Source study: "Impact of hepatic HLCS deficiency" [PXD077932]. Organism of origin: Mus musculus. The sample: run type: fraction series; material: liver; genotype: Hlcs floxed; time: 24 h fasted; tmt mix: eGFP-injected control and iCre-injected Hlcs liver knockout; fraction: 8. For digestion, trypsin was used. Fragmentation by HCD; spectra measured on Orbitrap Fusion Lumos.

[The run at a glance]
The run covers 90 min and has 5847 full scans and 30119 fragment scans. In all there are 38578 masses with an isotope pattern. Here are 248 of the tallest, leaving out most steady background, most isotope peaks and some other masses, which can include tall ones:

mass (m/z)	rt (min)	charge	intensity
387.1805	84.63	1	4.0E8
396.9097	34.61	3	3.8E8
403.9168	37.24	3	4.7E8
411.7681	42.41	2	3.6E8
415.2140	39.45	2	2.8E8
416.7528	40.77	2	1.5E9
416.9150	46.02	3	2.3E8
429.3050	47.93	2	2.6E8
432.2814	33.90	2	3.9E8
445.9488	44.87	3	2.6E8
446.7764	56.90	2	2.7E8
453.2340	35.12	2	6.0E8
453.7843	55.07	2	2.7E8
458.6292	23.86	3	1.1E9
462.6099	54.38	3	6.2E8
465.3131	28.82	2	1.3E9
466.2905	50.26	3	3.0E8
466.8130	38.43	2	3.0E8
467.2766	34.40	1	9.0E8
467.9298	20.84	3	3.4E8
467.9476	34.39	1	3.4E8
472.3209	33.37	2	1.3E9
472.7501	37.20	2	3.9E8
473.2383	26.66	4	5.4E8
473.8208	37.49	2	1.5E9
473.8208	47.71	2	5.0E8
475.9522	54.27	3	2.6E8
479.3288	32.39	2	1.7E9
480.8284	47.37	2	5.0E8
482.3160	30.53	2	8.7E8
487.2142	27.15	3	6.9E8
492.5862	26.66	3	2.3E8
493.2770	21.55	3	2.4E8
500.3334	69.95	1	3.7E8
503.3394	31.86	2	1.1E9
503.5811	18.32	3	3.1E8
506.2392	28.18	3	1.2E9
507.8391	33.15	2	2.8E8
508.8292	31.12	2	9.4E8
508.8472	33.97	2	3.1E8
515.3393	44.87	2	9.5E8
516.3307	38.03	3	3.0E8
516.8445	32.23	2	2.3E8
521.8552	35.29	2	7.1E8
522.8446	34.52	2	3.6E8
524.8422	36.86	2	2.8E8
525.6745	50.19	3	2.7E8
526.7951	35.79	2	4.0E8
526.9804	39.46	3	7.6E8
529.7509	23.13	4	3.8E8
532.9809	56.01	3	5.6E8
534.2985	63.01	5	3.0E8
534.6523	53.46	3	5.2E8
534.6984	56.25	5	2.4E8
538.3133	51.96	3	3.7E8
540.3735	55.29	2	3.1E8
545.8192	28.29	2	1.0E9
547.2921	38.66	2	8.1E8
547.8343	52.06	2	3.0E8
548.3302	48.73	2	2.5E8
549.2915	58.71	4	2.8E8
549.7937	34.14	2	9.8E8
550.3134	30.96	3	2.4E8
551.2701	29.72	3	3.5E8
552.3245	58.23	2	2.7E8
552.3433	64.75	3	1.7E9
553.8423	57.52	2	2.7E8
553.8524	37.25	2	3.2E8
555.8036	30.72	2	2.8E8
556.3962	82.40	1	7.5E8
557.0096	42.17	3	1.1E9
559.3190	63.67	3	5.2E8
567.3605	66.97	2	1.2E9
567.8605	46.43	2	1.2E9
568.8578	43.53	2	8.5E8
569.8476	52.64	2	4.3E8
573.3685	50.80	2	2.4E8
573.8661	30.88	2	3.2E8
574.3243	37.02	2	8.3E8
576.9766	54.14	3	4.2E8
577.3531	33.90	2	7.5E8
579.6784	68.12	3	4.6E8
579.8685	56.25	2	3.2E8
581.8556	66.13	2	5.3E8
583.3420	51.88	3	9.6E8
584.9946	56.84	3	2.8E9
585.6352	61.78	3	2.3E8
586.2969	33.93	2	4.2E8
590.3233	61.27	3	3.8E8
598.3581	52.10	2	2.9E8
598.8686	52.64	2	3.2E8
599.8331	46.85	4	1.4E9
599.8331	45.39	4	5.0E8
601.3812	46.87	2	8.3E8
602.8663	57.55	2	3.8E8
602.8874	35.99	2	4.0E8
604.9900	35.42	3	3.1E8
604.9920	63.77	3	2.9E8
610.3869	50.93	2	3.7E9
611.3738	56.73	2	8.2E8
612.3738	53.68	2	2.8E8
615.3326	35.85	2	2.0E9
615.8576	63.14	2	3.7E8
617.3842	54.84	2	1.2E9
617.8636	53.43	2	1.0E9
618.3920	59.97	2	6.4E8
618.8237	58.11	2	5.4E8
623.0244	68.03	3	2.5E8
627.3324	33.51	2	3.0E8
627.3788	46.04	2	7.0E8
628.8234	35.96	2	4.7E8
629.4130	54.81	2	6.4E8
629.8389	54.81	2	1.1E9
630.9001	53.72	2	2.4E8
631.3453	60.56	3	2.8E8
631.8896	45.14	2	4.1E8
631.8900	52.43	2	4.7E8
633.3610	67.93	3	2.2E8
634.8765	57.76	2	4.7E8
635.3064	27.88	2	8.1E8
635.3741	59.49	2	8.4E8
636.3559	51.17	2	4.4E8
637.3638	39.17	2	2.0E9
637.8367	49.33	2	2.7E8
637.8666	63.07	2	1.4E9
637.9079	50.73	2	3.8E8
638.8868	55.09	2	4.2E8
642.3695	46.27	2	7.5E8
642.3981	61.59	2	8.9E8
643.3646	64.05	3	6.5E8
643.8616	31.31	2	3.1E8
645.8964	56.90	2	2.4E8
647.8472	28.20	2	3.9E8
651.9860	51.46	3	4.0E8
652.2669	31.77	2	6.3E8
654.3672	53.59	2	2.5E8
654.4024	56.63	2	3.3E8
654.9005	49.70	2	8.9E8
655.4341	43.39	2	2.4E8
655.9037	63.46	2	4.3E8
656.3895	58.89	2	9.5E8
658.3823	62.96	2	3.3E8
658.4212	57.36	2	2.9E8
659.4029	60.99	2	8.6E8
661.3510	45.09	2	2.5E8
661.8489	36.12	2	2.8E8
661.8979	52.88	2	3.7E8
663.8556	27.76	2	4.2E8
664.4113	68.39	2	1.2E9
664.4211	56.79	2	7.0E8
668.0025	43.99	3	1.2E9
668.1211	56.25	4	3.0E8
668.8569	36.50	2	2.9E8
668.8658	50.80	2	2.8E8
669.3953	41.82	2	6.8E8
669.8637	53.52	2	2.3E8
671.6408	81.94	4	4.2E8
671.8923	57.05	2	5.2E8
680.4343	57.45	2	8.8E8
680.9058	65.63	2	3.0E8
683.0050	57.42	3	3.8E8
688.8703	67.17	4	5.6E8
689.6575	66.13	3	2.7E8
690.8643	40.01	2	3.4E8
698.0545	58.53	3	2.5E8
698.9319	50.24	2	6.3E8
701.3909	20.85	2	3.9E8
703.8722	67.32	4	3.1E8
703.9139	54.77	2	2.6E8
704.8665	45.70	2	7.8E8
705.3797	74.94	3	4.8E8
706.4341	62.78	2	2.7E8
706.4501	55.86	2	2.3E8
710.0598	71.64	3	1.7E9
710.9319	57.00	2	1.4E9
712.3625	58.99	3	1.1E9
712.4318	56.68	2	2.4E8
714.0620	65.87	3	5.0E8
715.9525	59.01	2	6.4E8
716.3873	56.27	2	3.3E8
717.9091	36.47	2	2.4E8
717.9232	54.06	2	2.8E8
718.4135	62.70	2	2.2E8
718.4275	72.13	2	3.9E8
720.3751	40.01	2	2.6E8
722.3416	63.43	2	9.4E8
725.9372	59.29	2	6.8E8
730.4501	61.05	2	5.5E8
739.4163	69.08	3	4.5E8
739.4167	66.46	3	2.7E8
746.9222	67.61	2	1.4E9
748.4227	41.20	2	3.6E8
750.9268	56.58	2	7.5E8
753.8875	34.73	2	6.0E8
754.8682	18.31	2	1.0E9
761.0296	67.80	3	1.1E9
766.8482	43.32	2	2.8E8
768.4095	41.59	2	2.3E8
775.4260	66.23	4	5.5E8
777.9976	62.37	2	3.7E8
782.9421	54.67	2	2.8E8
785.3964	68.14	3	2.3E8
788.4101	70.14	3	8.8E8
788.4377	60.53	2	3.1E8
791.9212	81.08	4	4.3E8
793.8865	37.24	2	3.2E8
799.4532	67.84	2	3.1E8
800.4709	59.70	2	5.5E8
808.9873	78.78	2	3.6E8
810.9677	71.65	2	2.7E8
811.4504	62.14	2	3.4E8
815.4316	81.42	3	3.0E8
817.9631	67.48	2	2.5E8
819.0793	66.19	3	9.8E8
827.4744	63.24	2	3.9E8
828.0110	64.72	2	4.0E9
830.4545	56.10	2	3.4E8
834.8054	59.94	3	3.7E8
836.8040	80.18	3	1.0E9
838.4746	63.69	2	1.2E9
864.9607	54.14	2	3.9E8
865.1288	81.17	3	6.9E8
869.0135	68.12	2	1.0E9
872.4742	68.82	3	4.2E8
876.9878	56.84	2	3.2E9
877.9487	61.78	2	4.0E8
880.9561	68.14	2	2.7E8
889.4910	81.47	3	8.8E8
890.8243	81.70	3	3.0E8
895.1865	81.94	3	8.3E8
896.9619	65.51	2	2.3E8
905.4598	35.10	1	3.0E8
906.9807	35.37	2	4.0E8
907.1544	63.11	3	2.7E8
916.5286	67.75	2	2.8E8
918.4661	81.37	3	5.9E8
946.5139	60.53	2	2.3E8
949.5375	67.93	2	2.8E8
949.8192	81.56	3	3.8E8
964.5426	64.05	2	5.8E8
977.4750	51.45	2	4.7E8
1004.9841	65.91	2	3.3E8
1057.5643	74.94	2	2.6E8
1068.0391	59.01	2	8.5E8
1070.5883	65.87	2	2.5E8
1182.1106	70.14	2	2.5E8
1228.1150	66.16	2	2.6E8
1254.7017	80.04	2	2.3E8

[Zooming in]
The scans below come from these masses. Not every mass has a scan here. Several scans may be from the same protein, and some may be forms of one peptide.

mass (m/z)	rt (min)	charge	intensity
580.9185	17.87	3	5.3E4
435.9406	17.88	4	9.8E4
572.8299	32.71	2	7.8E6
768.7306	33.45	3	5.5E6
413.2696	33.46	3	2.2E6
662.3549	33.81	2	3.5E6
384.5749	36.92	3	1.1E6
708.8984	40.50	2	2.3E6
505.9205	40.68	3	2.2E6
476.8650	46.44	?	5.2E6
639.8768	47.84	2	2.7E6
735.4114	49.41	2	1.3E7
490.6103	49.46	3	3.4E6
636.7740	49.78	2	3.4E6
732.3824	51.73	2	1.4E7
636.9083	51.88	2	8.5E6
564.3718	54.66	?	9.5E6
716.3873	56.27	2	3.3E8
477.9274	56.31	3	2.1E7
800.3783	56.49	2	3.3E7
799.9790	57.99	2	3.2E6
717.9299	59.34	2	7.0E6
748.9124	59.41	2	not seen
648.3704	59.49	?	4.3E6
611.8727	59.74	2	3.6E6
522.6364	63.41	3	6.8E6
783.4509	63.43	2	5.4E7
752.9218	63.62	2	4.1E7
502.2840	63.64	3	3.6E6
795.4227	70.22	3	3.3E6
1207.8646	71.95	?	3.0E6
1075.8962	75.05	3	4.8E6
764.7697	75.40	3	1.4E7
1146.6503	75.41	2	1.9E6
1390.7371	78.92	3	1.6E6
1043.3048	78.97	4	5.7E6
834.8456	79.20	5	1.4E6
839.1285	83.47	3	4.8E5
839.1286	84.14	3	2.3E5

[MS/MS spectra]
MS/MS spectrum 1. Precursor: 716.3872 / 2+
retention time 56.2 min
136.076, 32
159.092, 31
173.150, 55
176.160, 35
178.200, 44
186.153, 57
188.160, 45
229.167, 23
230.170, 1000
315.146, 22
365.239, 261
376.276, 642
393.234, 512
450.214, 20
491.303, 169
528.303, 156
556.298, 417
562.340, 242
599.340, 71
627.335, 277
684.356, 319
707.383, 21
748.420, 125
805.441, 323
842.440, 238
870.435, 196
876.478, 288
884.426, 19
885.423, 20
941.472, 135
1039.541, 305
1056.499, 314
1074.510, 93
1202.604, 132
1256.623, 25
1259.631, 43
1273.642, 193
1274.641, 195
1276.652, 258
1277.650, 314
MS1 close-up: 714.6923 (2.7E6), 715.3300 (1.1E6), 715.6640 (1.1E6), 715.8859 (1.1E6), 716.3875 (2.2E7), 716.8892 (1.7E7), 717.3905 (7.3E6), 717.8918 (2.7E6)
Annotation: 376.276 y1; 491.303 y2; 562.340 y3; 748.420 y4; 805.441 y5; 876.478 y6; 1039.541 y7; 393.234 b1; 556.298 b2; 627.335 b3; 684.356 b4; 870.435 b5; 941.472 b6; 1056.499 b7; 365.239 a1; 528.303 a2; 599.340 a3; 842.440 a5; 707.383 precursor-18(2+); 315.146 int. AGW; 136.076 imm(Y); 159.092 imm(W); 230.170 intact tag
Best candidate: (tmt)-YYAGWADK(tmt)
Confidence: high, 99%
From: Aldehyde dehydrogenase, mitochondrial (Aldh2, P47738) (or a close relative)

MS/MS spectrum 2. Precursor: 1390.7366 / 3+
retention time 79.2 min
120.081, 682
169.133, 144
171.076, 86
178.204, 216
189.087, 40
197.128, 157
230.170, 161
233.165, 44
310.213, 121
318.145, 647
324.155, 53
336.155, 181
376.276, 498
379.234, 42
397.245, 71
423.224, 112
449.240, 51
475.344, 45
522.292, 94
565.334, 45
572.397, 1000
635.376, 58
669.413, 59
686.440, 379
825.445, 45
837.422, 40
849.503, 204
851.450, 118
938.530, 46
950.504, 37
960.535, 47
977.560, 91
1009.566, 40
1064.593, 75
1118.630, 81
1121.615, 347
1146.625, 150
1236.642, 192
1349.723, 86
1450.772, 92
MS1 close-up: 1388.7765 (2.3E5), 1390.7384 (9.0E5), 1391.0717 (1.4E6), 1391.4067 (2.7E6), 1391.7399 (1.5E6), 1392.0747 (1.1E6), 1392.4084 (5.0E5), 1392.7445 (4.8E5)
Annotation: 376.276 y1; 475.344 y2; 572.397 y3; 686.440 y4; 849.503 y5; 977.560 y6; 1064.593 y7; 1121.615 y8; 1236.642 y9; 1349.723 y10; 1450.772 y11; 189.087 b2; 336.155 b3; 449.240 b4; 669.413 y4-17; 960.535 y6-17; 171.076 b2-18; 318.145 b3-18; 950.504 b18-18(2+); 169.133 int. PV-28; 197.128 int. PV; 310.213 int. LPV; 324.155 int. PPE; 397.245 int. PVLS; 423.224 int. PPEV; 522.292 int. PPEVV; 635.376 int. PPEVVL; 120.081 imm(F); 230.170 intact tag
Best candidate: STFLPVLSSVQNLAHPPEVVLTDFQTLDGSQYNPVK(tmt)
Confidence: fairly high, 90%
From: Bifunctional coenzyme A synthase (Coasy, Q9DBL7)

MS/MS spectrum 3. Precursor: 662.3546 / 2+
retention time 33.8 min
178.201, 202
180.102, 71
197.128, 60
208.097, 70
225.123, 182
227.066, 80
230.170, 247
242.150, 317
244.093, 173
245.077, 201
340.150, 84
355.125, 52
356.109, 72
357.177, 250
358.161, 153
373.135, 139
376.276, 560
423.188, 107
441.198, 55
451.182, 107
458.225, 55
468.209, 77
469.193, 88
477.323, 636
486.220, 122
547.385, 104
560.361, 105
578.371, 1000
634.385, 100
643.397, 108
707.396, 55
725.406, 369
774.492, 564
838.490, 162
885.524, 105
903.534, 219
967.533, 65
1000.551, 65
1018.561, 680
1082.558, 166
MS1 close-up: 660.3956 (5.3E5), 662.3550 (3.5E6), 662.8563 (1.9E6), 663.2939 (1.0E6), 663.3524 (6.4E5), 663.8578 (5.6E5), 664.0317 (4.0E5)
Annotation: 376.276 y1; 477.323 y2; 578.371 y3; 725.406 y4; 838.490 y5; 967.533 y6; 1082.558 y7; 242.150 b2; 357.177 b3; 486.220 b4; 560.361 y3-18; 707.396 y4-18; 774.492 y5-64; 903.534 y6-64; 1018.561 y7-64; 225.123 b2-17; 340.150 b3-17; 468.209 b4-18; 469.193 b4-17; 458.225 a4; 227.066 int. DE-18; 244.093 int. QD; 245.077 int. DE; 355.125 int. QDE-18; 358.161 int. DEL; 373.135 int. QDE; 230.170 intact tag
Best candidate: LQDELM(ox)TTK(tmt)
Confidence: high, 99%
From: Protein phosphatase 1 regulatory subunit 21 (Ppp1r21, Q3TDD9)

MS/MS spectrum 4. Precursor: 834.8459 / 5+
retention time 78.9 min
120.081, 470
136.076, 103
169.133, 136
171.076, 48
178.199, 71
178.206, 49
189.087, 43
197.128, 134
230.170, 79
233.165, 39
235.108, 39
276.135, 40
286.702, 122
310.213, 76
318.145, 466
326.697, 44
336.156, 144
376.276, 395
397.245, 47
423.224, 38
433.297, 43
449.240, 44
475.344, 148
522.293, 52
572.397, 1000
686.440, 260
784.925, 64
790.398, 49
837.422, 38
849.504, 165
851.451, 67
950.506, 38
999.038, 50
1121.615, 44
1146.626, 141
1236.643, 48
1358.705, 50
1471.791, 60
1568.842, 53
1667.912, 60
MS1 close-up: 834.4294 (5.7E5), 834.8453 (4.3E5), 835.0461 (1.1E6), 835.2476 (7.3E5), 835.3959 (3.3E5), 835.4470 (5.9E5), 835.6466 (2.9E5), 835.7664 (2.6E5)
Same neutral mass as scan 2, at another charge and at about the same time. The peaks in common include scan 2's b4, y1, y2, y3, y4, y5, y8 and y9.
Annotation: 376.276 y1; 475.344 y2; 572.397 y3; 286.702 y3(2+); 686.440 y4; 849.504 y5; 1121.615 y8; 1236.643 y9; 189.087 b2; 336.156 b3; 449.240 b4; 171.076 b2-18; 318.145 b3-18; 950.506 b18-18(2+); 169.133 int. PV-28; 197.128 int. PV; 276.135 int. FQ; 310.213 int. LPV; 397.245 int. PVLS; 423.224 int. PPEV; 522.293 int. PPEVV; 120.081 imm(F); 136.076 imm(Y); 230.170 intact tag
Best candidate: STFLPVLSSVQNLAHPPEVVLTDFQTLDGSQYNPVK(tmt)
Confidence: fairly high, 90%
From: Bifunctional coenzyme A synthase (Coasy, Q9DBL7)

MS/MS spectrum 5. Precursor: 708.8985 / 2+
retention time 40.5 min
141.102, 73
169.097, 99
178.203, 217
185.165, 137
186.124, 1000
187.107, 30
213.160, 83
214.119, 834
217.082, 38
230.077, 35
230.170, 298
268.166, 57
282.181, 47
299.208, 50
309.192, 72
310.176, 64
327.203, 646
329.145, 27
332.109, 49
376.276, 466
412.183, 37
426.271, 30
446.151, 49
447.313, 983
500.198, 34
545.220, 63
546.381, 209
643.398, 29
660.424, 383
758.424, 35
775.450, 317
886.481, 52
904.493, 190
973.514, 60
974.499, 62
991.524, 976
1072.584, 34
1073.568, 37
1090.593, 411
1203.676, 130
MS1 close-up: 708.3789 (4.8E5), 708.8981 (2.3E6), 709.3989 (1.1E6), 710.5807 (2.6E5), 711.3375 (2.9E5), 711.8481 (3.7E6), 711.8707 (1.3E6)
Annotation: 376.276 y1; 447.313 y2; 546.381 y3; 660.424 y4; 775.450 y5; 904.493 y6; 991.524 y7; 1090.593 y8; 1203.676 y9; 214.119 b2; 327.203 b3; 426.271 b4; 643.398 y4-17; 758.424 y5-17; 886.481 y6-18; 973.514 y7-18; 974.499 y7-17; 1072.584 y8-18; 1073.568 y8-17; 309.192 b3-18; 310.176 b3-17; 186.124 a2; 299.208 a3; 169.097 int. VS-18; 185.165 int. VL-28; 187.107 int. VS; 213.160 int. VL; 217.082 int. SE; 230.077 int. DN; 329.145 int. DNV; 332.109 int. SED; 446.151 int. SEDN; 230.170 intact tag
Best candidate: NVLVSEDNVAK(tmt)
Confidence: high, 99%
From: Tyrosine-protein kinase CSK (Csk, P41241)

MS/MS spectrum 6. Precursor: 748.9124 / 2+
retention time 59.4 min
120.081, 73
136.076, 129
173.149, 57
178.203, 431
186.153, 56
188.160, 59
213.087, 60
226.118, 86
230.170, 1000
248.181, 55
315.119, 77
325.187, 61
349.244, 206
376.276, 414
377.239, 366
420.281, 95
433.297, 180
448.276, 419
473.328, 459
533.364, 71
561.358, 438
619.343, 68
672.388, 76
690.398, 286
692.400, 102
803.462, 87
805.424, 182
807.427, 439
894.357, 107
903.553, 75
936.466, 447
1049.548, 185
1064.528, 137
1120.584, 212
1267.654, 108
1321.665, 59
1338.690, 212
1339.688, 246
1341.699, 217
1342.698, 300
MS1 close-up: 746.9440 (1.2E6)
Annotation: 376.276 y1; 433.297 y2; 690.398 y4; 805.424 y5; 1049.548 y7; 1120.584 y8; 377.239 b1; 448.276 b2; 561.358 b3; 692.400 b4; 807.427 b5; 936.466 b6; 1064.528 b7; 672.388 y4-18; 349.244 a1; 420.281 a2; 533.364 a3; 120.081 imm(F); 230.170 intact tag
Best candidate: (tmt)-FALMDEQGK(tmt)
Confidence: high, 99%
From: Complement C4-B (C4b, P01029) (or a close relative)

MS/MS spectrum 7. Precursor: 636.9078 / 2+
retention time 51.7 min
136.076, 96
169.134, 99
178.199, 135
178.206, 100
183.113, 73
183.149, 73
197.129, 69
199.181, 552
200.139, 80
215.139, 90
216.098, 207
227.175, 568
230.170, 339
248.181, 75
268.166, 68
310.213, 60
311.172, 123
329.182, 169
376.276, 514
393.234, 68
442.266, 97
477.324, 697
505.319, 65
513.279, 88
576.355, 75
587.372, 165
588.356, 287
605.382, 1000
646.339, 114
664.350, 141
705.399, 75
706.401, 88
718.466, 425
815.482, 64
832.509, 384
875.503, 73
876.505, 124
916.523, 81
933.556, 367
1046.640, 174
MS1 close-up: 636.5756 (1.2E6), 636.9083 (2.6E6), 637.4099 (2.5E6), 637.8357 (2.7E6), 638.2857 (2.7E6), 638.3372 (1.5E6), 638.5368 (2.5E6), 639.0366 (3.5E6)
Annotation: 376.276 y1; 477.324 y2; 605.382 y3; 718.466 y4; 832.509 y5; 933.556 y6; 1046.640 y7; 227.175 b2; 587.372 y3-18; 588.356 y3-17; 815.482 y5-17; 916.523 y6-17; 199.181 a2; 197.129 int. LT-18; 215.139 int. LT; 216.098 int. TN; 311.172 int. LTN-18; 329.182 int. LTN; 442.266 int. LLTN; 230.170 intact tag
Best candidate: ILLTNIQTK(tmt)
Confidence: high, 99%
From: Bifunctional coenzyme A synthase (Coasy, Q9DBL7)

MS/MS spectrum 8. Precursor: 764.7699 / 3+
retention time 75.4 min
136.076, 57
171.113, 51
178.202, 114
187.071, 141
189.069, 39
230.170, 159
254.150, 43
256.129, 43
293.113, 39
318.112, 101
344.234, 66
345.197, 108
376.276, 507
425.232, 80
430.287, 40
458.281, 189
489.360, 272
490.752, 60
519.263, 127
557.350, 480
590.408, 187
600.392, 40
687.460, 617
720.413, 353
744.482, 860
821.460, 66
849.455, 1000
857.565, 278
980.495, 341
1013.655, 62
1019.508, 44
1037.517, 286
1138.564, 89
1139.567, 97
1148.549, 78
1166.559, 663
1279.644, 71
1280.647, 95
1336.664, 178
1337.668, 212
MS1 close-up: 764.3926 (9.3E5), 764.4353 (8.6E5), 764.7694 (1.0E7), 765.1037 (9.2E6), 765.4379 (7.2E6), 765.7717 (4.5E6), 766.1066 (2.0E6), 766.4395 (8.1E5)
Annotation: 376.276 y1; 489.360 y2; 590.408 y3; 687.460 y4; 344.234 y4(2+); 744.482 y5; 857.565 y6; 1013.655 y8; 345.197 b1; 458.281 b2; 557.350 b3; 720.413 b4; 849.455 b5; 980.495 b6; 1037.517 b7; 1166.559 b8; 1279.644 b9; 1336.664 b10; 1019.508 b7-18; 1148.549 b8-18; 430.287 a2; 821.460 a5; 1138.564 a8; 171.113 int. LG; 187.071 int. GE; 189.069 int. MG; 256.129 int. GPT; 293.113 int. YE; 318.112 int. EMG; 136.076 imm(Y); 230.170 intact tag; 1139.567 a8 iso1; 1280.647 b9 iso1; 1337.668 b10 iso1
Best candidate: (tmt)-DIVYEMGELGVLGPTIK(tmt)
Confidence: high, 99%
From: Glutaryl-CoA dehydrogenase, mitochondrial (Gcdh, Q60759)

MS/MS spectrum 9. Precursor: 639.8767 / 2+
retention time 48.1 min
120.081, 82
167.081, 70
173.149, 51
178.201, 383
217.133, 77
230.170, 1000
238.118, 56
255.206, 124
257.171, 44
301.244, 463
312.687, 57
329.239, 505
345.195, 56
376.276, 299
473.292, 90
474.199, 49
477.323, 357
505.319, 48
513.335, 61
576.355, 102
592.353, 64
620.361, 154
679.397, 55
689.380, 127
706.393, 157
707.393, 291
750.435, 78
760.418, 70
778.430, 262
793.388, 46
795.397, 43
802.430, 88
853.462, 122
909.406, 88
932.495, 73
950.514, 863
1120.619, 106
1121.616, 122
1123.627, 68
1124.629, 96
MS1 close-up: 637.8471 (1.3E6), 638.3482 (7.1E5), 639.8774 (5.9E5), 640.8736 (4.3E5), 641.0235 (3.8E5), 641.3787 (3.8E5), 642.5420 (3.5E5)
Annotation: 376.276 y1; 477.323 y2; 592.353 y3; 706.393 y4; 853.462 y5; 950.514 y6; 329.239 b1; 802.430 b5; 932.495 y6-18; 301.244 a1; 474.199 int. PFND; 120.081 imm(F); 230.170 intact tag
Best candidate: (tmt)-VPFNDTK(tmt)
Confidence: high, 99%
From: Protein phosphatase 1 regulatory subunit 21 (Ppp1r21, Q3TDD9)

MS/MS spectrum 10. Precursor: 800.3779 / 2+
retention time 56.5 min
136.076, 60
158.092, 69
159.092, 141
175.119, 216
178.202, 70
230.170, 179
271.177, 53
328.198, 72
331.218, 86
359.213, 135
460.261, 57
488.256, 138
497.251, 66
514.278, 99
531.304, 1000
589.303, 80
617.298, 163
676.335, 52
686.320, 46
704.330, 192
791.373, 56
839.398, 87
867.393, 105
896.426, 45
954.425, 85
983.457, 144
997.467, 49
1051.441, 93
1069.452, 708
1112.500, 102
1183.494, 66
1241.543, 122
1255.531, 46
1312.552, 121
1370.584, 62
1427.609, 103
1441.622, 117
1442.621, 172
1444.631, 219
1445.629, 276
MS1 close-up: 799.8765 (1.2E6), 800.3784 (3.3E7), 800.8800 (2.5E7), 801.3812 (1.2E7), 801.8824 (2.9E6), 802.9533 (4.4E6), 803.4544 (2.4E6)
Annotation: 175.119 y1; 531.304 y4; 896.426 y7; 983.457 y8; 1112.500 y9; 1241.543 y10; 359.213 b1; 488.256 b2; 617.298 b3; 704.330 b4; 867.393 b5; 954.425 b6; 1069.452 b7; 1255.531 b8; 1312.552 b9; 158.092 y1-17; 271.177 y2-17; 328.198 y3-17; 514.278 y4-17; 686.320 b4-18; 1051.441 b7-18; 331.218 a1; 460.261 a2; 589.303 a3; 676.335 a4; 839.398 a5; 791.373 precursor-18(2+); 136.076 imm(Y); 159.092 imm(W); 230.170 intact tag
Best candidate: (tmt)-EEESYSDWGLR
Confidence: high, 99%
From: Group XIIB secretory phospholipase A2-like protein (Pla2g12b, Q99P27)

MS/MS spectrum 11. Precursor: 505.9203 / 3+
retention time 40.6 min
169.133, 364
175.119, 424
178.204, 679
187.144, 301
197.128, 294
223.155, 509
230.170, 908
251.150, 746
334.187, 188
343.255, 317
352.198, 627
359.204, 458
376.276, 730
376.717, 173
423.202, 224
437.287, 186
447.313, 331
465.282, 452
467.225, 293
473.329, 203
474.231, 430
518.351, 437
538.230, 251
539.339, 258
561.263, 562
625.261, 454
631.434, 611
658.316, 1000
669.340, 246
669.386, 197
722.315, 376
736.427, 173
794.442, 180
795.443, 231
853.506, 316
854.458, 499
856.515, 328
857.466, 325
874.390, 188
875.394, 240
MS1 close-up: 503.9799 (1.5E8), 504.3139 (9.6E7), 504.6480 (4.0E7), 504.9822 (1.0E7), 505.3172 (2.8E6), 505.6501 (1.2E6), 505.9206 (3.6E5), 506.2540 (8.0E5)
Annotation: 175.119 y1; 423.202 y3; 538.230 y4; 625.261 y5; 722.315 y6; 465.282 b4; 794.442 b7; 359.204 y3-64; 474.231 y4-64; 561.263 y5-64; 658.316 y6-64; 874.390 y8-64; 197.128 b2-18; 187.144 a2; 437.287 a4
Best candidate: ITLHITDPSDM(ox)TR
Confidence: fairly high, 95%
From: Zinc finger protein ZPR1 (Zpr1, Q62384)

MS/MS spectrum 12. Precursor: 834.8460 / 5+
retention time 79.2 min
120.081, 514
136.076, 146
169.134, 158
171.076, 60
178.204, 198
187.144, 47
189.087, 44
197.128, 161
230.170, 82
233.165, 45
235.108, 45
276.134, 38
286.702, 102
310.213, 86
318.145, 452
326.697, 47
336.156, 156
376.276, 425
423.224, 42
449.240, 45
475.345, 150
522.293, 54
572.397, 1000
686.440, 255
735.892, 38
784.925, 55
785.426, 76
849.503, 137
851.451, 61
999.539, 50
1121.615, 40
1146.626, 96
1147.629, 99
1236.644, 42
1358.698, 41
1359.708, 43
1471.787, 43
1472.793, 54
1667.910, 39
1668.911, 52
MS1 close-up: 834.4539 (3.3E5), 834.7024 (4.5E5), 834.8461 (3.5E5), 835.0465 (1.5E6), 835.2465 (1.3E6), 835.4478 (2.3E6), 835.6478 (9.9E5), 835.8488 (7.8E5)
The same precursor as scan 4 and at about the same time. Recurring here: scan 4's y1, y2, y3, y3(2+), y4, y5, y8 and y9.
Annotation: 376.276 y1; 475.345 y2; 572.397 y3; 286.702 y3(2+); 686.440 y4; 849.503 y5; 1121.615 y8; 1236.644 y9; 189.087 b2; 336.156 b3; 449.240 b4; 171.076 b2-18; 318.145 b3-18; 169.134 int. PV-28; 197.128 int. PV; 276.134 int. FQ; 310.213 int. LPV; 423.224 int. PPEV; 522.293 int. PPEVV; 120.081 imm(F); 136.076 imm(Y); 230.170 intact tag
Best candidate: STFLPVLSSVQNLAHPPEVVLTDFQTLDGSQYNPVK(tmt)
Confidence: fairly high, 90%
From: Bifunctional coenzyme A synthase (Coasy, Q9DBL7)

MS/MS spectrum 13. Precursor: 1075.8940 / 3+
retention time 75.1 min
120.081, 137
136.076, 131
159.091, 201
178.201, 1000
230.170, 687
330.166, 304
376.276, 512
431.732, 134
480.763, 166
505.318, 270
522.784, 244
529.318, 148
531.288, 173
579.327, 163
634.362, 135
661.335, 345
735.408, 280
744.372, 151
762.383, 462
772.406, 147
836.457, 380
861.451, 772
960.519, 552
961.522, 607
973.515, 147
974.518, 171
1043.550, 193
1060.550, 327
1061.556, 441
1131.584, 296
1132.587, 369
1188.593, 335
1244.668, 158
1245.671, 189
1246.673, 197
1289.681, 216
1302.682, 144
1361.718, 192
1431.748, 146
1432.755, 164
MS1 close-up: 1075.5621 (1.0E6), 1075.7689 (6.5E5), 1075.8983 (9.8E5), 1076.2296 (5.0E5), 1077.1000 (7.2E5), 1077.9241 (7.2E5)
Annotation: 376.276 y1; 505.318 y2; 634.362 y3; 735.408 y4; 836.457 y5; 973.515 y6; 1060.550 y7; 1131.584 y8; 1244.668 y9; 661.335 b4; 762.383 b5; 861.451 b6; 960.519 b7; 1289.681 b10; 744.372 b5-18; 1043.550 b8-18; 330.166 int. TLD; 136.076 imm(Y); 159.091 imm(W); 230.170 intact tag; 961.522 b7 iso1; 974.518 y6 iso1; 1061.556 y7 iso1; 1132.587 y8 iso1; 1245.671 y9 iso1; 1246.673 y9 iso2
Best candidate: (tmt)-STQDTVVTLDALSAYWIASHTTEEK(tmt) at M+1
Confidence: high, 99%
From: Complement C4-B (C4b, P01029) (or a close relative)

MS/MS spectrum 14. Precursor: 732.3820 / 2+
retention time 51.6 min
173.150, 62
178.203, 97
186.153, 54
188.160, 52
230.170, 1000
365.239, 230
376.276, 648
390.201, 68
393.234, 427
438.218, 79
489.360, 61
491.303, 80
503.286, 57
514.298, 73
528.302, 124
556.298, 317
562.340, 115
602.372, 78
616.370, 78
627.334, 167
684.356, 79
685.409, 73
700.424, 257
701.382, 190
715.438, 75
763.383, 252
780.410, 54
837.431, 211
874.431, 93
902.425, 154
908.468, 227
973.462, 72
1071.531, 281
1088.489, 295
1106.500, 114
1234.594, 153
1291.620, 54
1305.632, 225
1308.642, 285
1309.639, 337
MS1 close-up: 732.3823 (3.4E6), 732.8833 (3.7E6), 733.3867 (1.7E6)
Compared with scan 1, the neutral mass is about 31.99 Da heavier. Recurring here: that scan's b1, b2, b3, b4, y1, y2 and y3. Moved by the same mass: that scan's b5 to 902.425, b6 to 973.462, b7 to 1088.489, y4 to 780.410, y5 to 837.431.
Annotation: 376.276 y1; 491.303 y2; 562.340 y3; 780.410 y4; 837.431 y5; 908.468 y6; 1071.531 y7; 393.234 b1; 556.298 b2; 627.334 b3; 684.356 b4; 902.425 b5; 973.462 b6; 1088.489 b7; 763.383 y4-17; 365.239 a1; 528.302 a2; 874.431 a5; 230.170 intact tag
Best candidate: (tmt)-YYAGW(diox)ADK(tmt)
Confidence: fairly high, 90%
From: Aldehyde dehydrogenase, mitochondrial (Aldh2, P47738) (or a close relative)

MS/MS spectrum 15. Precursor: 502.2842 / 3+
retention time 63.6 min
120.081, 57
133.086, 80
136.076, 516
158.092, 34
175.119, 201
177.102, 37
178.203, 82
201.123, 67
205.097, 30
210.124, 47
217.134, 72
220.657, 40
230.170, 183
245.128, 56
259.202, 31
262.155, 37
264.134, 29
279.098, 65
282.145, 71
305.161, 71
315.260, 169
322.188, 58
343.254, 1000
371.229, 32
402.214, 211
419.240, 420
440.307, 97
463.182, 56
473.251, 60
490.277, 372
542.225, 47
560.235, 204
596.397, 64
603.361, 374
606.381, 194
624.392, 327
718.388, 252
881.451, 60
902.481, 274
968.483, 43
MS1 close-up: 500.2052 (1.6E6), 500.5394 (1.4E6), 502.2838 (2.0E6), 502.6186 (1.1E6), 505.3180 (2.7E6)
Annotation: 175.119 y1; 322.188 y2; 419.240 y3; 210.124 y3(2+); 490.277 y4; 603.361 y5; 718.388 y6; 881.451 y7; 968.483 y8; 343.254 b1; 440.307 b2; 624.392 b4; 902.481 b6; 158.092 y1-17; 305.161 y2-17; 402.214 y3-17; 473.251 y4-17; 606.381 b4-18; 315.260 a1; 596.397 a4; 217.134 int. PF-28; 245.128 int. PF; 264.134 int. PPS-18; 279.098 int. YD; 282.145 int. PPS; 463.182 int. PSYD; 560.235 int. PPSYD; 120.081 imm(F); 136.076 imm(Y); 230.170 intact tag
Best candidate: (tmt)-LPPSYDLAPFR
Confidence: high, 99%
From: Peroxisomal sarcosine oxidase (Pipox, Q9D826)

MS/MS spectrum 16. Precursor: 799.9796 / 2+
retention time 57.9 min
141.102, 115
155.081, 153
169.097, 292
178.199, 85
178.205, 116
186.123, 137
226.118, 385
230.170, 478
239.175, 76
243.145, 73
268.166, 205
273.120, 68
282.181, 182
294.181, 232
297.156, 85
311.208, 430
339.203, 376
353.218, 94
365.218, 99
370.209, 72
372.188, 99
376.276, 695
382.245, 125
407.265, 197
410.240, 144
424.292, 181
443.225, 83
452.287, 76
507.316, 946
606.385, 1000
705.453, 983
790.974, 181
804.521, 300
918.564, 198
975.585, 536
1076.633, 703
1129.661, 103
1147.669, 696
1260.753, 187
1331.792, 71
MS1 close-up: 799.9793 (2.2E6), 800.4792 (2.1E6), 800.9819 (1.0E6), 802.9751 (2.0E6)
Annotation: 376.276 y1; 507.316 y2; 606.385 y3; 705.453 y4; 804.521 y5; 918.564 y6; 975.585 y7; 1076.633 y8; 1147.669 y9; 1260.753 y10; 1331.792 y11; 268.166 b3; 339.203 b4; 452.287 b5; 1129.661 y9-18; 311.208 a4; 424.292 a5; 790.974 precursor-18(2+); 141.102 int. PA-28; 155.081 int. GP; 169.097 int. PA; 226.118 int. GPA; 273.120 int. TGN; 282.181 int. PAL; 353.218 int. PALA; 370.209 int. GNVV; 372.188 int. TGNV; 230.170 intact tag
Best candidate: LGPALATGNVVVMK(tmt)
Confidence: high, 99%
From: Aldehyde dehydrogenase, mitochondrial (Aldh2, P47738)

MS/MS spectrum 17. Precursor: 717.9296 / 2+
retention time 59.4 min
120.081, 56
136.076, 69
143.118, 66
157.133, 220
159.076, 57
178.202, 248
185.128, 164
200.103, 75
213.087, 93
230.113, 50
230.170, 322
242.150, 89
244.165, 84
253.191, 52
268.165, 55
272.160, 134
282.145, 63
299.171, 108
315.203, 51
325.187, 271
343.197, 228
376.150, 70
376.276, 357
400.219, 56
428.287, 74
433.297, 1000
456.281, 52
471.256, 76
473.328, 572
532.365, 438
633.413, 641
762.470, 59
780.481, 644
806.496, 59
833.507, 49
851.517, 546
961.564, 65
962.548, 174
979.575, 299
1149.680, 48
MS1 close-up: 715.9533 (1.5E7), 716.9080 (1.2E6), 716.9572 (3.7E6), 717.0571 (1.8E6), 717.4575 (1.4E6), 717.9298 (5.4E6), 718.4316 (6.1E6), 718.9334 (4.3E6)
Annotation: 376.276 y1; 433.297 y2; 532.365 y3; 633.413 y4; 780.481 y5; 851.517 y6; 979.575 y7; 1149.680 y9; 185.128 b2; 343.197 b4; 456.281 b5; 762.470 y5-18; 833.507 y6-18; 961.564 y7-18; 962.548 y7-17; 268.165 b3-18; 325.187 b4-18; 157.133 a2; 315.203 a4; 428.287 a5; 159.076 int. TG; 200.103 int. QA; 242.150 int. IQ; 272.160 int. ITG; 299.171 int. GIQ; 400.219 int. TGIQ; 120.081 imm(F); 230.170 intact tag
Best candidate: AITGIQAFTVGK(tmt)
Confidence: high, 99%
From: Glutaryl-CoA dehydrogenase, mitochondrial (Gcdh, Q60759)

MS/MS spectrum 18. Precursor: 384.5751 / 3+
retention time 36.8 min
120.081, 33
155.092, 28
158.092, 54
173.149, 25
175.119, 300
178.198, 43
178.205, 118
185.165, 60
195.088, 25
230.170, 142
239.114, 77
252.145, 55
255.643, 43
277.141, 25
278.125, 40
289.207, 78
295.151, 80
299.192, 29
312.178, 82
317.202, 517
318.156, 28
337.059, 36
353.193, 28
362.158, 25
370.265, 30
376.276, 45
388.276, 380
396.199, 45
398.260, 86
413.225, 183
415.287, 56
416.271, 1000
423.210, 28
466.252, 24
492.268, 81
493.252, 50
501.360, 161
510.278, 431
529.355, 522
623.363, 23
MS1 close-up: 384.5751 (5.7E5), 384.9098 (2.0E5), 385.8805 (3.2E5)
Annotation: 175.119 y1; 312.178 y2; 413.225 y3; 510.278 y4; 255.643 y4(2+); 623.363 y5; 317.202 b1; 416.271 b2; 529.355 b3; 158.092 y1-17; 295.151 y2-17; 396.199 y3-17; 492.268 y4-18; 493.252 y4-17; 398.260 b2-18; 289.207 a1; 388.276 a2; 501.360 a3; 239.114 int. TH; 230.170 intact tag
Best candidate: (tmt)-SVLLPTHR
Confidence: high, 99%
From: RNA demethylase ALKBH5 (Alkbh5, Q3TSG4)

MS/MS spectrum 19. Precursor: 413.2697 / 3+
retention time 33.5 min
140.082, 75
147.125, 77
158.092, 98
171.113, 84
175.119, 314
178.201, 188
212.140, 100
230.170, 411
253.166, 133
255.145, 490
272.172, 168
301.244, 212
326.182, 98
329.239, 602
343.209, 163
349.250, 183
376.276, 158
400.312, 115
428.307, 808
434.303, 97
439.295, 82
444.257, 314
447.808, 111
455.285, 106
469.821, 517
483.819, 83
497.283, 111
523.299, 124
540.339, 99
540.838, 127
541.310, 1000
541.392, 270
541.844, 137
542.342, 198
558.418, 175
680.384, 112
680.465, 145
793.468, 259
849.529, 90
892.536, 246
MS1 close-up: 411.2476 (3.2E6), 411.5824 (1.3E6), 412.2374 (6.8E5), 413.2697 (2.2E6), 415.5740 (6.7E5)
Annotation: 175.119 y1; 272.172 y2; 343.209 y3; 444.257 y4; 541.310 y5; 455.285 y8(2+); 329.239 b1; 428.307 b2; 541.392 b3; 349.250 b4(2+); 483.819 b7(2+); 158.092 y1-17; 255.145 y2-17; 326.182 y3-17; 523.299 y5-18; 680.384 y6-17; 793.468 y7-17; 892.536 y8-17; 680.465 b4-17; 439.295 b6-18(2+); 301.244 a1; 400.312 a2; 230.170 intact tag
Best candidate: (tmt)-VVLRPTAPR
Confidence: high, 99%
From: Complement C4-B (C4b, P01029)

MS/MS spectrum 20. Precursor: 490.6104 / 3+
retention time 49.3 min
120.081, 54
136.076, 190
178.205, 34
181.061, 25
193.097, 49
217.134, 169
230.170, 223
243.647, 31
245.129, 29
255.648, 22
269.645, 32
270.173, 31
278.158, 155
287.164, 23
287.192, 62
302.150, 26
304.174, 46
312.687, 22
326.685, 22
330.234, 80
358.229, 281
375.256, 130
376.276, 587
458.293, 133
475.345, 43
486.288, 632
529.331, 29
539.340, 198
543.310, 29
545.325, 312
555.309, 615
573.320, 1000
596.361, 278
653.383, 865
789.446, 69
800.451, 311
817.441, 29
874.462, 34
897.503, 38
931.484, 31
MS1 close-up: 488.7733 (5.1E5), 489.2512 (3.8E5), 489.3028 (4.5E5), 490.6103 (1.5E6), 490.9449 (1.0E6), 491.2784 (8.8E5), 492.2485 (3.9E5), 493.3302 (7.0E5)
Annotation: 376.276 y1; 539.340 y2; 270.173 y2(2+); 596.361 y3; 653.383 y4; 800.451 y5; 897.503 y6; 287.192 b1; 358.229 b2; 486.288 b3; 573.320 b4; 817.441 b6; 874.462 b7; 931.484 b8; 555.309 b4-18; 330.234 a2; 458.293 a3; 545.325 a4; 789.446 a6; 217.134 int. PF-28; 245.129 int. PF; 302.150 int. PFG; 120.081 imm(F); 136.076 imm(Y); 230.170 intact tag
Best candidate: (tmt)-GAQSPFGGYK(tmt)
Confidence: high, 99%
From: Aldehyde dehydrogenase, mitochondrial (Aldh2, P47738)

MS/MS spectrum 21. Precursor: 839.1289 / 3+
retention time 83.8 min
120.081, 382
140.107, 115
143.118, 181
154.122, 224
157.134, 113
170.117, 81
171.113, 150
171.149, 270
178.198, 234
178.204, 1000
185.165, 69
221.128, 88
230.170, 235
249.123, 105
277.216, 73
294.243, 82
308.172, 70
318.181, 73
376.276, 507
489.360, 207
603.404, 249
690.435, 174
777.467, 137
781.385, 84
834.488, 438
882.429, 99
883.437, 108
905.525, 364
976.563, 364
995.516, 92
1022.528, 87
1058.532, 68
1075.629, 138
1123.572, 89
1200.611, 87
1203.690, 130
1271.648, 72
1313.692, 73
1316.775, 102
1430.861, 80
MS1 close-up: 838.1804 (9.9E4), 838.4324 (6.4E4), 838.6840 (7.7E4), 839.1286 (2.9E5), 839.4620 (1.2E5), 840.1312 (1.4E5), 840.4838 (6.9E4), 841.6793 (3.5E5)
Annotation: 376.276 y1; 489.360 y2; 603.404 y3; 690.435 y4; 777.467 y5; 834.488 y6; 905.525 y7; 976.563 y8; 1075.629 y9; 1203.690 y10; 1316.775 y11; 171.113 b2; 318.181 b3; 143.118 a2; 221.128 int. FT-28; 249.123 int. FT; 308.172 int. GHL; 120.081 imm(F); 230.170 intact tag
Best candidate: VAFTGSTEVGHLIQVAAGSSNLK(tmt)
Confidence: high, 99%
From: Aldehyde dehydrogenase, mitochondrial (Aldh2, P47738)

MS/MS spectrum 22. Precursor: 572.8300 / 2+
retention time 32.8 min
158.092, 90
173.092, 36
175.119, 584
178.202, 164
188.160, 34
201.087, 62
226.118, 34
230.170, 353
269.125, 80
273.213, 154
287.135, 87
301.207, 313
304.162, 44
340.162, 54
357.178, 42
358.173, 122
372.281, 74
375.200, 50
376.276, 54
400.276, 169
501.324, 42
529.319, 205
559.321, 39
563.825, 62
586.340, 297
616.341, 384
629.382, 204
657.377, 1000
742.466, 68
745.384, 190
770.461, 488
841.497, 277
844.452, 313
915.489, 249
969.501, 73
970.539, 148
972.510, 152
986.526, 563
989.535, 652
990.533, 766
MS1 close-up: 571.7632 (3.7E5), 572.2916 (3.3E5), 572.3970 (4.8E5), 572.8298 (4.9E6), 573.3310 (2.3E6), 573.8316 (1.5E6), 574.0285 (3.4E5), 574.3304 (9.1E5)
Annotation: 175.119 y1; 304.162 y2; 375.200 y3; 559.321 y5; 616.341 y6; 745.384 y7; 844.452 y8; 301.207 b1; 400.276 b2; 529.319 b3; 586.340 b4; 657.377 b5; 770.461 b6; 841.497 b7; 970.539 b8; 158.092 y1-17; 287.135 y2-17; 358.173 y3-17; 273.213 a1; 372.281 a2; 501.324 a3; 629.382 a5; 742.466 a6; 563.825 precursor-18(2+); 173.092 int. AE-28; 201.087 int. AE; 357.178 int. VEGA; 230.170 intact tag
Best candidate: (tmt)-AVEGAIAER
Confidence: high, 99%
From: Zinc finger protein ZPR1 (Zpr1, Q62384)

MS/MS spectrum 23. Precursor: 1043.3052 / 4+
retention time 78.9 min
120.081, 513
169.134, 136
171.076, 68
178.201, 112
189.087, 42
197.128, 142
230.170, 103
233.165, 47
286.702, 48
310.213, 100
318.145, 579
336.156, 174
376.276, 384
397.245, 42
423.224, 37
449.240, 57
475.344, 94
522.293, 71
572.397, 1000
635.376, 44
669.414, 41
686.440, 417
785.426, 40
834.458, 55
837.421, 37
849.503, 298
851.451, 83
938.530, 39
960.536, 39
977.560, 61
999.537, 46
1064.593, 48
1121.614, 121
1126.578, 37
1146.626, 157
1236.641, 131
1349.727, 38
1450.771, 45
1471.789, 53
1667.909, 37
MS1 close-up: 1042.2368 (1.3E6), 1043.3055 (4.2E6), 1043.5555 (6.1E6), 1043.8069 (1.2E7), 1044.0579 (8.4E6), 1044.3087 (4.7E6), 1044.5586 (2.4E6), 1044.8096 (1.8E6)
The same neutral mass as scan 4, at another charge and at about the same time. Recurring here: scan 4's y1, y2, y3, y3(2+), y4, y5, y8 and y9.
Annotation: 376.276 y1; 475.344 y2; 572.397 y3; 286.702 y3(2+); 686.440 y4; 849.503 y5; 977.560 y6; 1064.593 y7; 1121.614 y8; 1236.641 y9; 1349.727 y10; 1450.771 y11; 189.087 b2; 336.156 b3; 449.240 b4; 669.414 y4-17; 960.536 y6-17; 171.076 b2-18; 318.145 b3-18; 169.134 int. PV-28; 197.128 int. PV; 310.213 int. LPV; 397.245 int. PVLS; 423.224 int. PPEV; 522.293 int. PPEVV; 635.376 int. PPEVVL; 120.081 imm(F); 230.170 intact tag
Best candidate: STFLPVLSSVQNLAHPPEVVLTDFQTLDGSQYNPVK(tmt)
Confidence: fairly high, 90%
From: Bifunctional coenzyme A synthase (Coasy, Q9DBL7)

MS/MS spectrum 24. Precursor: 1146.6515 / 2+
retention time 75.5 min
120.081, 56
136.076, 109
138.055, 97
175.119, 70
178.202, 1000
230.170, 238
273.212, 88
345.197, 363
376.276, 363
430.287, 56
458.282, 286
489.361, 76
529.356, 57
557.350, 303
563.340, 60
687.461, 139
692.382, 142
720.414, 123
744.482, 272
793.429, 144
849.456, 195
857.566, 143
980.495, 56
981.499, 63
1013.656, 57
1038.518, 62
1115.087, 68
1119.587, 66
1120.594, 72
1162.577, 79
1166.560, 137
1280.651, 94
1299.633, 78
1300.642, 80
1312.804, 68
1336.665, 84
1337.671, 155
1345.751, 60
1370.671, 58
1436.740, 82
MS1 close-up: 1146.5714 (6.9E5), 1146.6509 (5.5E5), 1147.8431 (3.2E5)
Same neutral mass as scan 8, in a different charge state and at about the same time. Shared peaks include scan 8's b8, b10, y1, y2, y4, y5, y6 and y8.
Annotation: 376.276 y1; 489.361 y2; 687.461 y4; 744.482 y5; 857.566 y6; 1013.656 y8; 1312.804 y11; 345.197 b1; 458.282 b2; 557.350 b3; 720.414 b4; 849.456 b5; 980.495 b6; 1166.560 b8; 1336.665 b10; 430.287 a2; 529.356 a3; 136.076 imm(Y); 230.170 intact tag; 981.499 b6 iso1
Best candidate: (tmt)-DIVYEMGELGVLGPTIK(tmt)
Confidence: high, 99%
From: Glutaryl-CoA dehydrogenase, mitochondrial (Gcdh, Q60759)

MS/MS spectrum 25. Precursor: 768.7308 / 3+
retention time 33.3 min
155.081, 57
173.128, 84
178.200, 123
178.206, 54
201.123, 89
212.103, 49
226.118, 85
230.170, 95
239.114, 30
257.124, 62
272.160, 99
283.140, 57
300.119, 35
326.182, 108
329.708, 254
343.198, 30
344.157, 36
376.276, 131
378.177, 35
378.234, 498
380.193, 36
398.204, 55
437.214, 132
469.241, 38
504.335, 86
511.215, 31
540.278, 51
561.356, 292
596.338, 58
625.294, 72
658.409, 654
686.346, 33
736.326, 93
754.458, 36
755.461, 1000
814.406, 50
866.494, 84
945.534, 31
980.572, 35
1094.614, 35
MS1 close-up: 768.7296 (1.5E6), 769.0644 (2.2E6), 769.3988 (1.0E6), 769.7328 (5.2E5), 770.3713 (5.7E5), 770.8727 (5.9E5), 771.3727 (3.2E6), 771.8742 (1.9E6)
Annotation: 376.276 y1; 504.335 y2; 561.356 y3; 658.409 y4; 329.708 y4(2+); 755.461 y5; 378.234 y5(2+); 980.572 y7; 1094.614 y9; 596.338 y10(2+); 201.123 b2; 272.160 b3; 343.198 b4; 686.346 b8; 814.406 b9; 866.494 y6-17; 469.241 b6-18; 540.278 b7-18; 173.128 a2; 155.081 int. PG; 212.103 int. PGG; 226.118 int. QP; 257.124 int. QQ; 283.140 int. GPQ; 300.119 int. PDS; 344.157 int. SGAQ; 380.193 int. GPQP; 437.214 int. PGGPQ; 511.215 int. PDSPGG; 230.170 intact tag
Best candidate: SLAASGAQQPDSPGGPQPPGQK(tmt)
Confidence: high, 99%
From: Intracellular hyaluronan-binding protein 4 (Habp4, Q9JKS5)

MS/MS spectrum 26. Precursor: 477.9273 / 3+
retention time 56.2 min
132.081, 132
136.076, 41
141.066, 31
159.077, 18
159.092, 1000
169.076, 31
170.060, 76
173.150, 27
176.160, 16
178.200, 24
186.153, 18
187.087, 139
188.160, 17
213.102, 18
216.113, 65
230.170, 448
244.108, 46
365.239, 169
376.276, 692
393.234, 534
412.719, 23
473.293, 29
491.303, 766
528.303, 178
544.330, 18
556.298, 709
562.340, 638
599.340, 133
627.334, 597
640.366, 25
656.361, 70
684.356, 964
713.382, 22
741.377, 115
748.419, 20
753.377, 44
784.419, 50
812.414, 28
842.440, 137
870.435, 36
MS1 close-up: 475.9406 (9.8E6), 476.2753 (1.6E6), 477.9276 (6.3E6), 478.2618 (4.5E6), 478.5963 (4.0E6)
The same neutral mass as scan 1, in a different charge state and at about the same time. Shared peaks include scan 1's b2, b3, b4, b5, y1, y2, y3 and y4.
Annotation: 376.276 y1; 491.303 y2; 562.340 y3; 748.419 y4; 393.234 b1; 556.298 b2; 627.334 b3; 684.356 b4; 870.435 b5; 473.293 y2-18; 544.330 y3-18; 365.239 a1; 528.303 a2; 599.340 a3; 656.361 a4; 842.440 a5; 216.113 int. GW-28; 244.108 int. GW; 136.076 imm(Y); 159.092 imm(W); 230.170 intact tag
Best candidate: (tmt)-YYAGWADK(tmt)
Confidence: high, 99%
From: Aldehyde dehydrogenase, mitochondrial (Aldh2, P47738) (or a close relative)

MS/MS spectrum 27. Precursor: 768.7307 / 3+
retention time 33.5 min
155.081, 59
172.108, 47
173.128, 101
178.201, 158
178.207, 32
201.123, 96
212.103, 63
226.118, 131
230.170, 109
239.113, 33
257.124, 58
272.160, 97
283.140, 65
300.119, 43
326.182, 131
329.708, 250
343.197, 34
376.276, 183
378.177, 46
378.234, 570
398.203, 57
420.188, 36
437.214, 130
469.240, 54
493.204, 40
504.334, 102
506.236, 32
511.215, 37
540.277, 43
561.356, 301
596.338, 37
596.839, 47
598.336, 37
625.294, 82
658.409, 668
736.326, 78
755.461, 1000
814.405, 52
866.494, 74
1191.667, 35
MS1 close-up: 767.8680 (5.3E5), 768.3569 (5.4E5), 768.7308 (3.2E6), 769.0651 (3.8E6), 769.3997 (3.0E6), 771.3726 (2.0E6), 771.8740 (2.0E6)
Same precursor as scan 25 and at about the same time. Shared peaks include that scan's y1, y2, y3, y4, y4(2+), y5, y5(2+) and y10(2+).
Annotation: 376.276 y1; 504.334 y2; 561.356 y3; 658.409 y4; 329.708 y4(2+); 755.461 y5; 378.234 y5(2+); 1191.667 y10; 596.338 y10(2+); 201.123 b2; 272.160 b3; 343.197 b4; 814.405 b9; 866.494 y6-17; 469.240 b6-18; 540.277 b7-18; 173.128 a2; 155.081 int. PG; 212.103 int. PGG; 226.118 int. QP; 257.124 int. QQ; 283.140 int. GPQ; 300.119 int. PDS; 437.214 int. PGGPQ; 511.215 int. PDSPGG; 230.170 intact tag; 596.839 y10(2+) iso1
Best candidate: SLAASGAQQPDSPGGPQPPGQK(tmt)
Confidence: fairly high, 90%
From: Intracellular hyaluronan-binding protein 4 (Habp4, Q9JKS5)

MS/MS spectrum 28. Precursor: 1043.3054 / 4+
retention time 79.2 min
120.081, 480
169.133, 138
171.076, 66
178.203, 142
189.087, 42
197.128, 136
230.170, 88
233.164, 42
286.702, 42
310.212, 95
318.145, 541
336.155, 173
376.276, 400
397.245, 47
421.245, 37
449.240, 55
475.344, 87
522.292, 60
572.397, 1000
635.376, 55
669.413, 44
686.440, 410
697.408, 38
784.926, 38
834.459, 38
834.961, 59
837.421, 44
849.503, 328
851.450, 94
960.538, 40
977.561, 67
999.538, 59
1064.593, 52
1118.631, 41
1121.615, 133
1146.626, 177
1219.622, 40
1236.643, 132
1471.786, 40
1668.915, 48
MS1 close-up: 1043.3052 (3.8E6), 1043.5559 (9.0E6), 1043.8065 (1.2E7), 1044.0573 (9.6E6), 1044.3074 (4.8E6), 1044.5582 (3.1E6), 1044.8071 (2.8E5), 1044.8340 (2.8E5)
The same neutral mass as scan 4, at another charge and at about the same time. Recurring here: scan 4's y1, y2, y3, y3(2+), y4, y5, y8 and y9.
Annotation: 376.276 y1; 475.344 y2; 572.397 y3; 286.702 y3(2+); 686.440 y4; 849.503 y5; 977.561 y6; 1064.593 y7; 1121.615 y8; 1236.643 y9; 189.087 b2; 336.155 b3; 449.240 b4; 669.413 y4-17; 960.538 y6-17; 1219.622 y9-17; 171.076 b2-18; 318.145 b3-18; 421.245 a4; 169.133 int. PV-28; 197.128 int. PV; 310.212 int. LPV; 397.245 int. PVLS; 522.292 int. PPEVV; 635.376 int. PPEVVL; 120.081 imm(F); 230.170 intact tag
Best candidate: STFLPVLSSVQNLAHPPEVVLTDFQTLDGSQYNPVK(tmt)
Confidence: fairly high, 90%
From: Bifunctional coenzyme A synthase (Coasy, Q9DBL7)

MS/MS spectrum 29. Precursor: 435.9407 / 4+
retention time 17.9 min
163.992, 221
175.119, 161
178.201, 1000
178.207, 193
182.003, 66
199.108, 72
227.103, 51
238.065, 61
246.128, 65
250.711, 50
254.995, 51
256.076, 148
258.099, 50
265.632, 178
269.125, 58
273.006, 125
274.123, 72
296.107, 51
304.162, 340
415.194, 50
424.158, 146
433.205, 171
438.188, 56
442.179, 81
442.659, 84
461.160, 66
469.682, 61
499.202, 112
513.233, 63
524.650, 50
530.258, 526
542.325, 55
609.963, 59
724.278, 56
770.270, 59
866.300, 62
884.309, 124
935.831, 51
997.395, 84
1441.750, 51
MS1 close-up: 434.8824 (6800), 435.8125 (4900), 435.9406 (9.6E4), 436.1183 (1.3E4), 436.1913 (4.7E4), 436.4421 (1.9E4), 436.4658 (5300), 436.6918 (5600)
Annotation: 175.119 y1; 304.162 y2; 433.205 y3; 530.258 y4; 265.632 y4(2+); 274.123 b2; 442.179 b7(2+); 997.395 b8; 499.202 b8(2+); 415.194 y3-18; 513.233 y4-17; 246.128 a2; 424.158 int. HGDN; 438.188 int. YHH; 461.160 int. C(cam)YH
Best candidate: IC(cam)YHHGDNVDPEER
Confidence: high, 99%
From: Peroxisomal sarcosine oxidase (Pipox, Q9D826)

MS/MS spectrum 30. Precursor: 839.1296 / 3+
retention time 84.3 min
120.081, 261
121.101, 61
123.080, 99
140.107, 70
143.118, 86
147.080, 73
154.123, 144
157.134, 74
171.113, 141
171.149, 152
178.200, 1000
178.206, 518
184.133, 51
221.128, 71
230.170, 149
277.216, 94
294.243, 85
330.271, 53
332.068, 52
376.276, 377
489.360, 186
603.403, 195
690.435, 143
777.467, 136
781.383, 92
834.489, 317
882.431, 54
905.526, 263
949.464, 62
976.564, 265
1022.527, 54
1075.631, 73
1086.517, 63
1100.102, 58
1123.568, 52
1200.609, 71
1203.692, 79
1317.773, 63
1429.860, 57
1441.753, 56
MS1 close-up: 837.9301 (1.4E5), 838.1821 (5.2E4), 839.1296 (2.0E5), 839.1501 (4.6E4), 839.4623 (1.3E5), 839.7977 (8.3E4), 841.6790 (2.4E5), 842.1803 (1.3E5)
Same precursor as scan 21. The peaks in common include that scan's y3, y4, y5, y6, y7, y8, y9 and y10.
Annotation: 376.276 y1; 489.360 y2; 603.403 y3; 690.435 y4; 777.467 y5; 834.489 y6; 905.526 y7; 976.564 y8; 1075.631 y9; 1203.692 y10; 1429.860 y12; 171.113 b2; 949.464 b10; 1086.517 b11; 143.118 a2; 120.081 imm(F); 230.170 intact tag
Best candidate: VAFTGSTEVGHLIQVAAGSSNLK(tmt)
Confidence: high, 99%
From: Aldehyde dehydrogenase, mitochondrial (Aldh2, P47738)

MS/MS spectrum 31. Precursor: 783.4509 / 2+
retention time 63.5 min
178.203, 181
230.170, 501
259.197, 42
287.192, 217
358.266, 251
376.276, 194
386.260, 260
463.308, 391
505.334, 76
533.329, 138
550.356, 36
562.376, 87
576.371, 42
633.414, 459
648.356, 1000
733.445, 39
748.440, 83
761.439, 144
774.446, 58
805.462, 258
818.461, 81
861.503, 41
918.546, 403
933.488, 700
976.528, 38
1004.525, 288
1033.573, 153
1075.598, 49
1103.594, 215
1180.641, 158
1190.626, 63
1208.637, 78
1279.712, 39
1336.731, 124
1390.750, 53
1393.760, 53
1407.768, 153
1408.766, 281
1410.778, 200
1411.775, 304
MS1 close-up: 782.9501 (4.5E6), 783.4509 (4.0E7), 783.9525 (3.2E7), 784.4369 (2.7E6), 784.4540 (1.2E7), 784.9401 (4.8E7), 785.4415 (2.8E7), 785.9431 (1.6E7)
Annotation: 376.276 y1; 463.308 y2; 562.376 y3; 633.414 y4; 748.440 y5; 805.462 y6; 918.546 y7; 1033.573 y8; 1180.641 y9; 1279.712 y10; 287.192 b1; 386.260 b2; 533.329 b3; 648.356 b4; 761.439 b5; 818.461 b6; 933.488 b7; 1004.525 b8; 1103.594 b9; 1190.626 b10; 259.197 a1; 358.266 a2; 505.334 a3; 733.445 a5; 976.528 a8; 1075.598 a9; 774.446 precursor-18(2+); 230.170 intact tag
Best candidate: (tmt)-GVFDLGDAVSK(tmt)
Confidence: high, 99%
From: Complement C4-B (C4b, P01029)

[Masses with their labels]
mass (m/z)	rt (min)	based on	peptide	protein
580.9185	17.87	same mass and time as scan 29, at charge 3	IC(cam)YHHGDNVDPEER	Pipox
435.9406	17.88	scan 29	IC(cam)YHHGDNVDPEER	Pipox
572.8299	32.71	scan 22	(tmt)-AVEGAIAER	Zpr1
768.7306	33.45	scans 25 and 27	SLAASGAQQPDSPGGPQPPGQK(tmt)	Habp4
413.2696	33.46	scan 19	(tmt)-VVLRPTAPR	C4b
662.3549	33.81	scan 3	LQDELM(ox)TTK(tmt)	Ppp1r21
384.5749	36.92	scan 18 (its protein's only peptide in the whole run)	(tmt)-SVLLPTHR	Alkbh5 (rests on one peptide)
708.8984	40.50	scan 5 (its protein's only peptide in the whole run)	NVLVSEDNVAK(tmt)	Csk (rests on one peptide)
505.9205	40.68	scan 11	ITLHITDPSDM(ox)TR	Zpr1
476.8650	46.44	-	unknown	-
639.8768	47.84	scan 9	(tmt)-VPFNDTK(tmt)	Ppp1r21
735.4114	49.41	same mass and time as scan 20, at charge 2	(tmt)-GAQSPFGGYK(tmt)	Aldh2
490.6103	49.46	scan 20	(tmt)-GAQSPFGGYK(tmt)	Aldh2
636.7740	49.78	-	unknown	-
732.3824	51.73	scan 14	(tmt)-YYAGW(diox)ADK(tmt)	Aldh2 (or a close relative)
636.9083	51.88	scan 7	ILLTNIQTK(tmt)	Coasy
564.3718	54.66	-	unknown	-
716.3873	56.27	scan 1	(tmt)-YYAGWADK(tmt)	Aldh2 (or a close relative)
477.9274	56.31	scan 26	(tmt)-YYAGWADK(tmt)	Aldh2 (or a close relative)
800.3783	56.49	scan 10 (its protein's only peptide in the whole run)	(tmt)-EEESYSDWGLR	Pla2g12b (rests on one peptide)
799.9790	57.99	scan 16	LGPALATGNVVVMK(tmt)	Aldh2
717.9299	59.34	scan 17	AITGIQAFTVGK(tmt)	Gcdh
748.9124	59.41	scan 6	(tmt)-FALMDEQGK(tmt)	C4b (or a close relative)
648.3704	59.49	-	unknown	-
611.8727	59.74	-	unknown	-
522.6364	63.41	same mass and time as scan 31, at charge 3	(tmt)-GVFDLGDAVSK(tmt)	C4b
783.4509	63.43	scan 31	(tmt)-GVFDLGDAVSK(tmt)	C4b
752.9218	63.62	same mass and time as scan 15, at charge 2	(tmt)-LPPSYDLAPFR	Pipox
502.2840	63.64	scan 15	(tmt)-LPPSYDLAPFR	Pipox
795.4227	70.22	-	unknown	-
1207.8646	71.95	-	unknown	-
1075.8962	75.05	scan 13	(tmt)-STQDTVVTLDALSAYWIASHTTEEK(tmt) at M+1	C4b (or a close relative)
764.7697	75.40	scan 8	(tmt)-DIVYEMGELGVLGPTIK(tmt)	Gcdh
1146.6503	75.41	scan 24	(tmt)-DIVYEMGELGVLGPTIK(tmt)	Gcdh
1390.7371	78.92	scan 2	STFLPVLSSVQNLAHPPEVVLTDFQTLDGSQYNPVK(tmt)	Coasy
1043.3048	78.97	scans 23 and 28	STFLPVLSSVQNLAHPPEVVLTDFQTLDGSQYNPVK(tmt)	Coasy
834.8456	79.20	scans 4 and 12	STFLPVLSSVQNLAHPPEVVLTDFQTLDGSQYNPVK(tmt)	Coasy
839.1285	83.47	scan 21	VAFTGSTEVGHLIQVAAGSSNLK(tmt)	Aldh2
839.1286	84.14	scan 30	VAFTGSTEVGHLIQVAAGSSNLK(tmt)	Aldh2

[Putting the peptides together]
- Scans 1, 14, 16, 20, 21, 26 and 30: 4 peptides of Aldehyde dehydrogenase, mitochondrial (Aldh2, P47738). These scans cover residues 150-157, 198-211, 260-282 and 479-488 of its 519 residues. 1 of the peptides could also come from a close relative.
- Scans 2, 4, 7, 12, 23 and 28: 2 peptides of Bifunctional coenzyme A synthase (Coasy, Q9DBL7). These scans cover residues 85-129 of its 563 residues.
- Scans 3 and 9: 2 peptides of Protein phosphatase 1 regulatory subunit 21 (Ppp1r21, Q3TDD9). These scans cover residues 226-232 and 727-735 of its 780 residues.
- Scans 6, 13, 19 and 31: 4 peptides of Complement C4-B (C4b, P01029). These scans cover residues 282-290, 915-925, 1236-1244 and 1297-1321 of its 1738 residues. 2 of the peptides could also come from a close relative.
- Scans 8, 17 and 24: 2 peptides of Glutaryl-CoA dehydrogenase, mitochondrial (Gcdh, Q60759). These scans cover residues 95-111 and 427-438 of its 438 residues.
- Scans 11 and 22: 2 peptides of Zinc finger protein ZPR1 (Zpr1, Q62384). These scans cover residues 166-174 and 311-323 of its 459 residues.
- Scans 15 and 29: 2 peptides of Peroxisomal sarcosine oxidase (Pipox, Q9D826). These scans cover residues 270-283 and 368-378 of its 390 residues.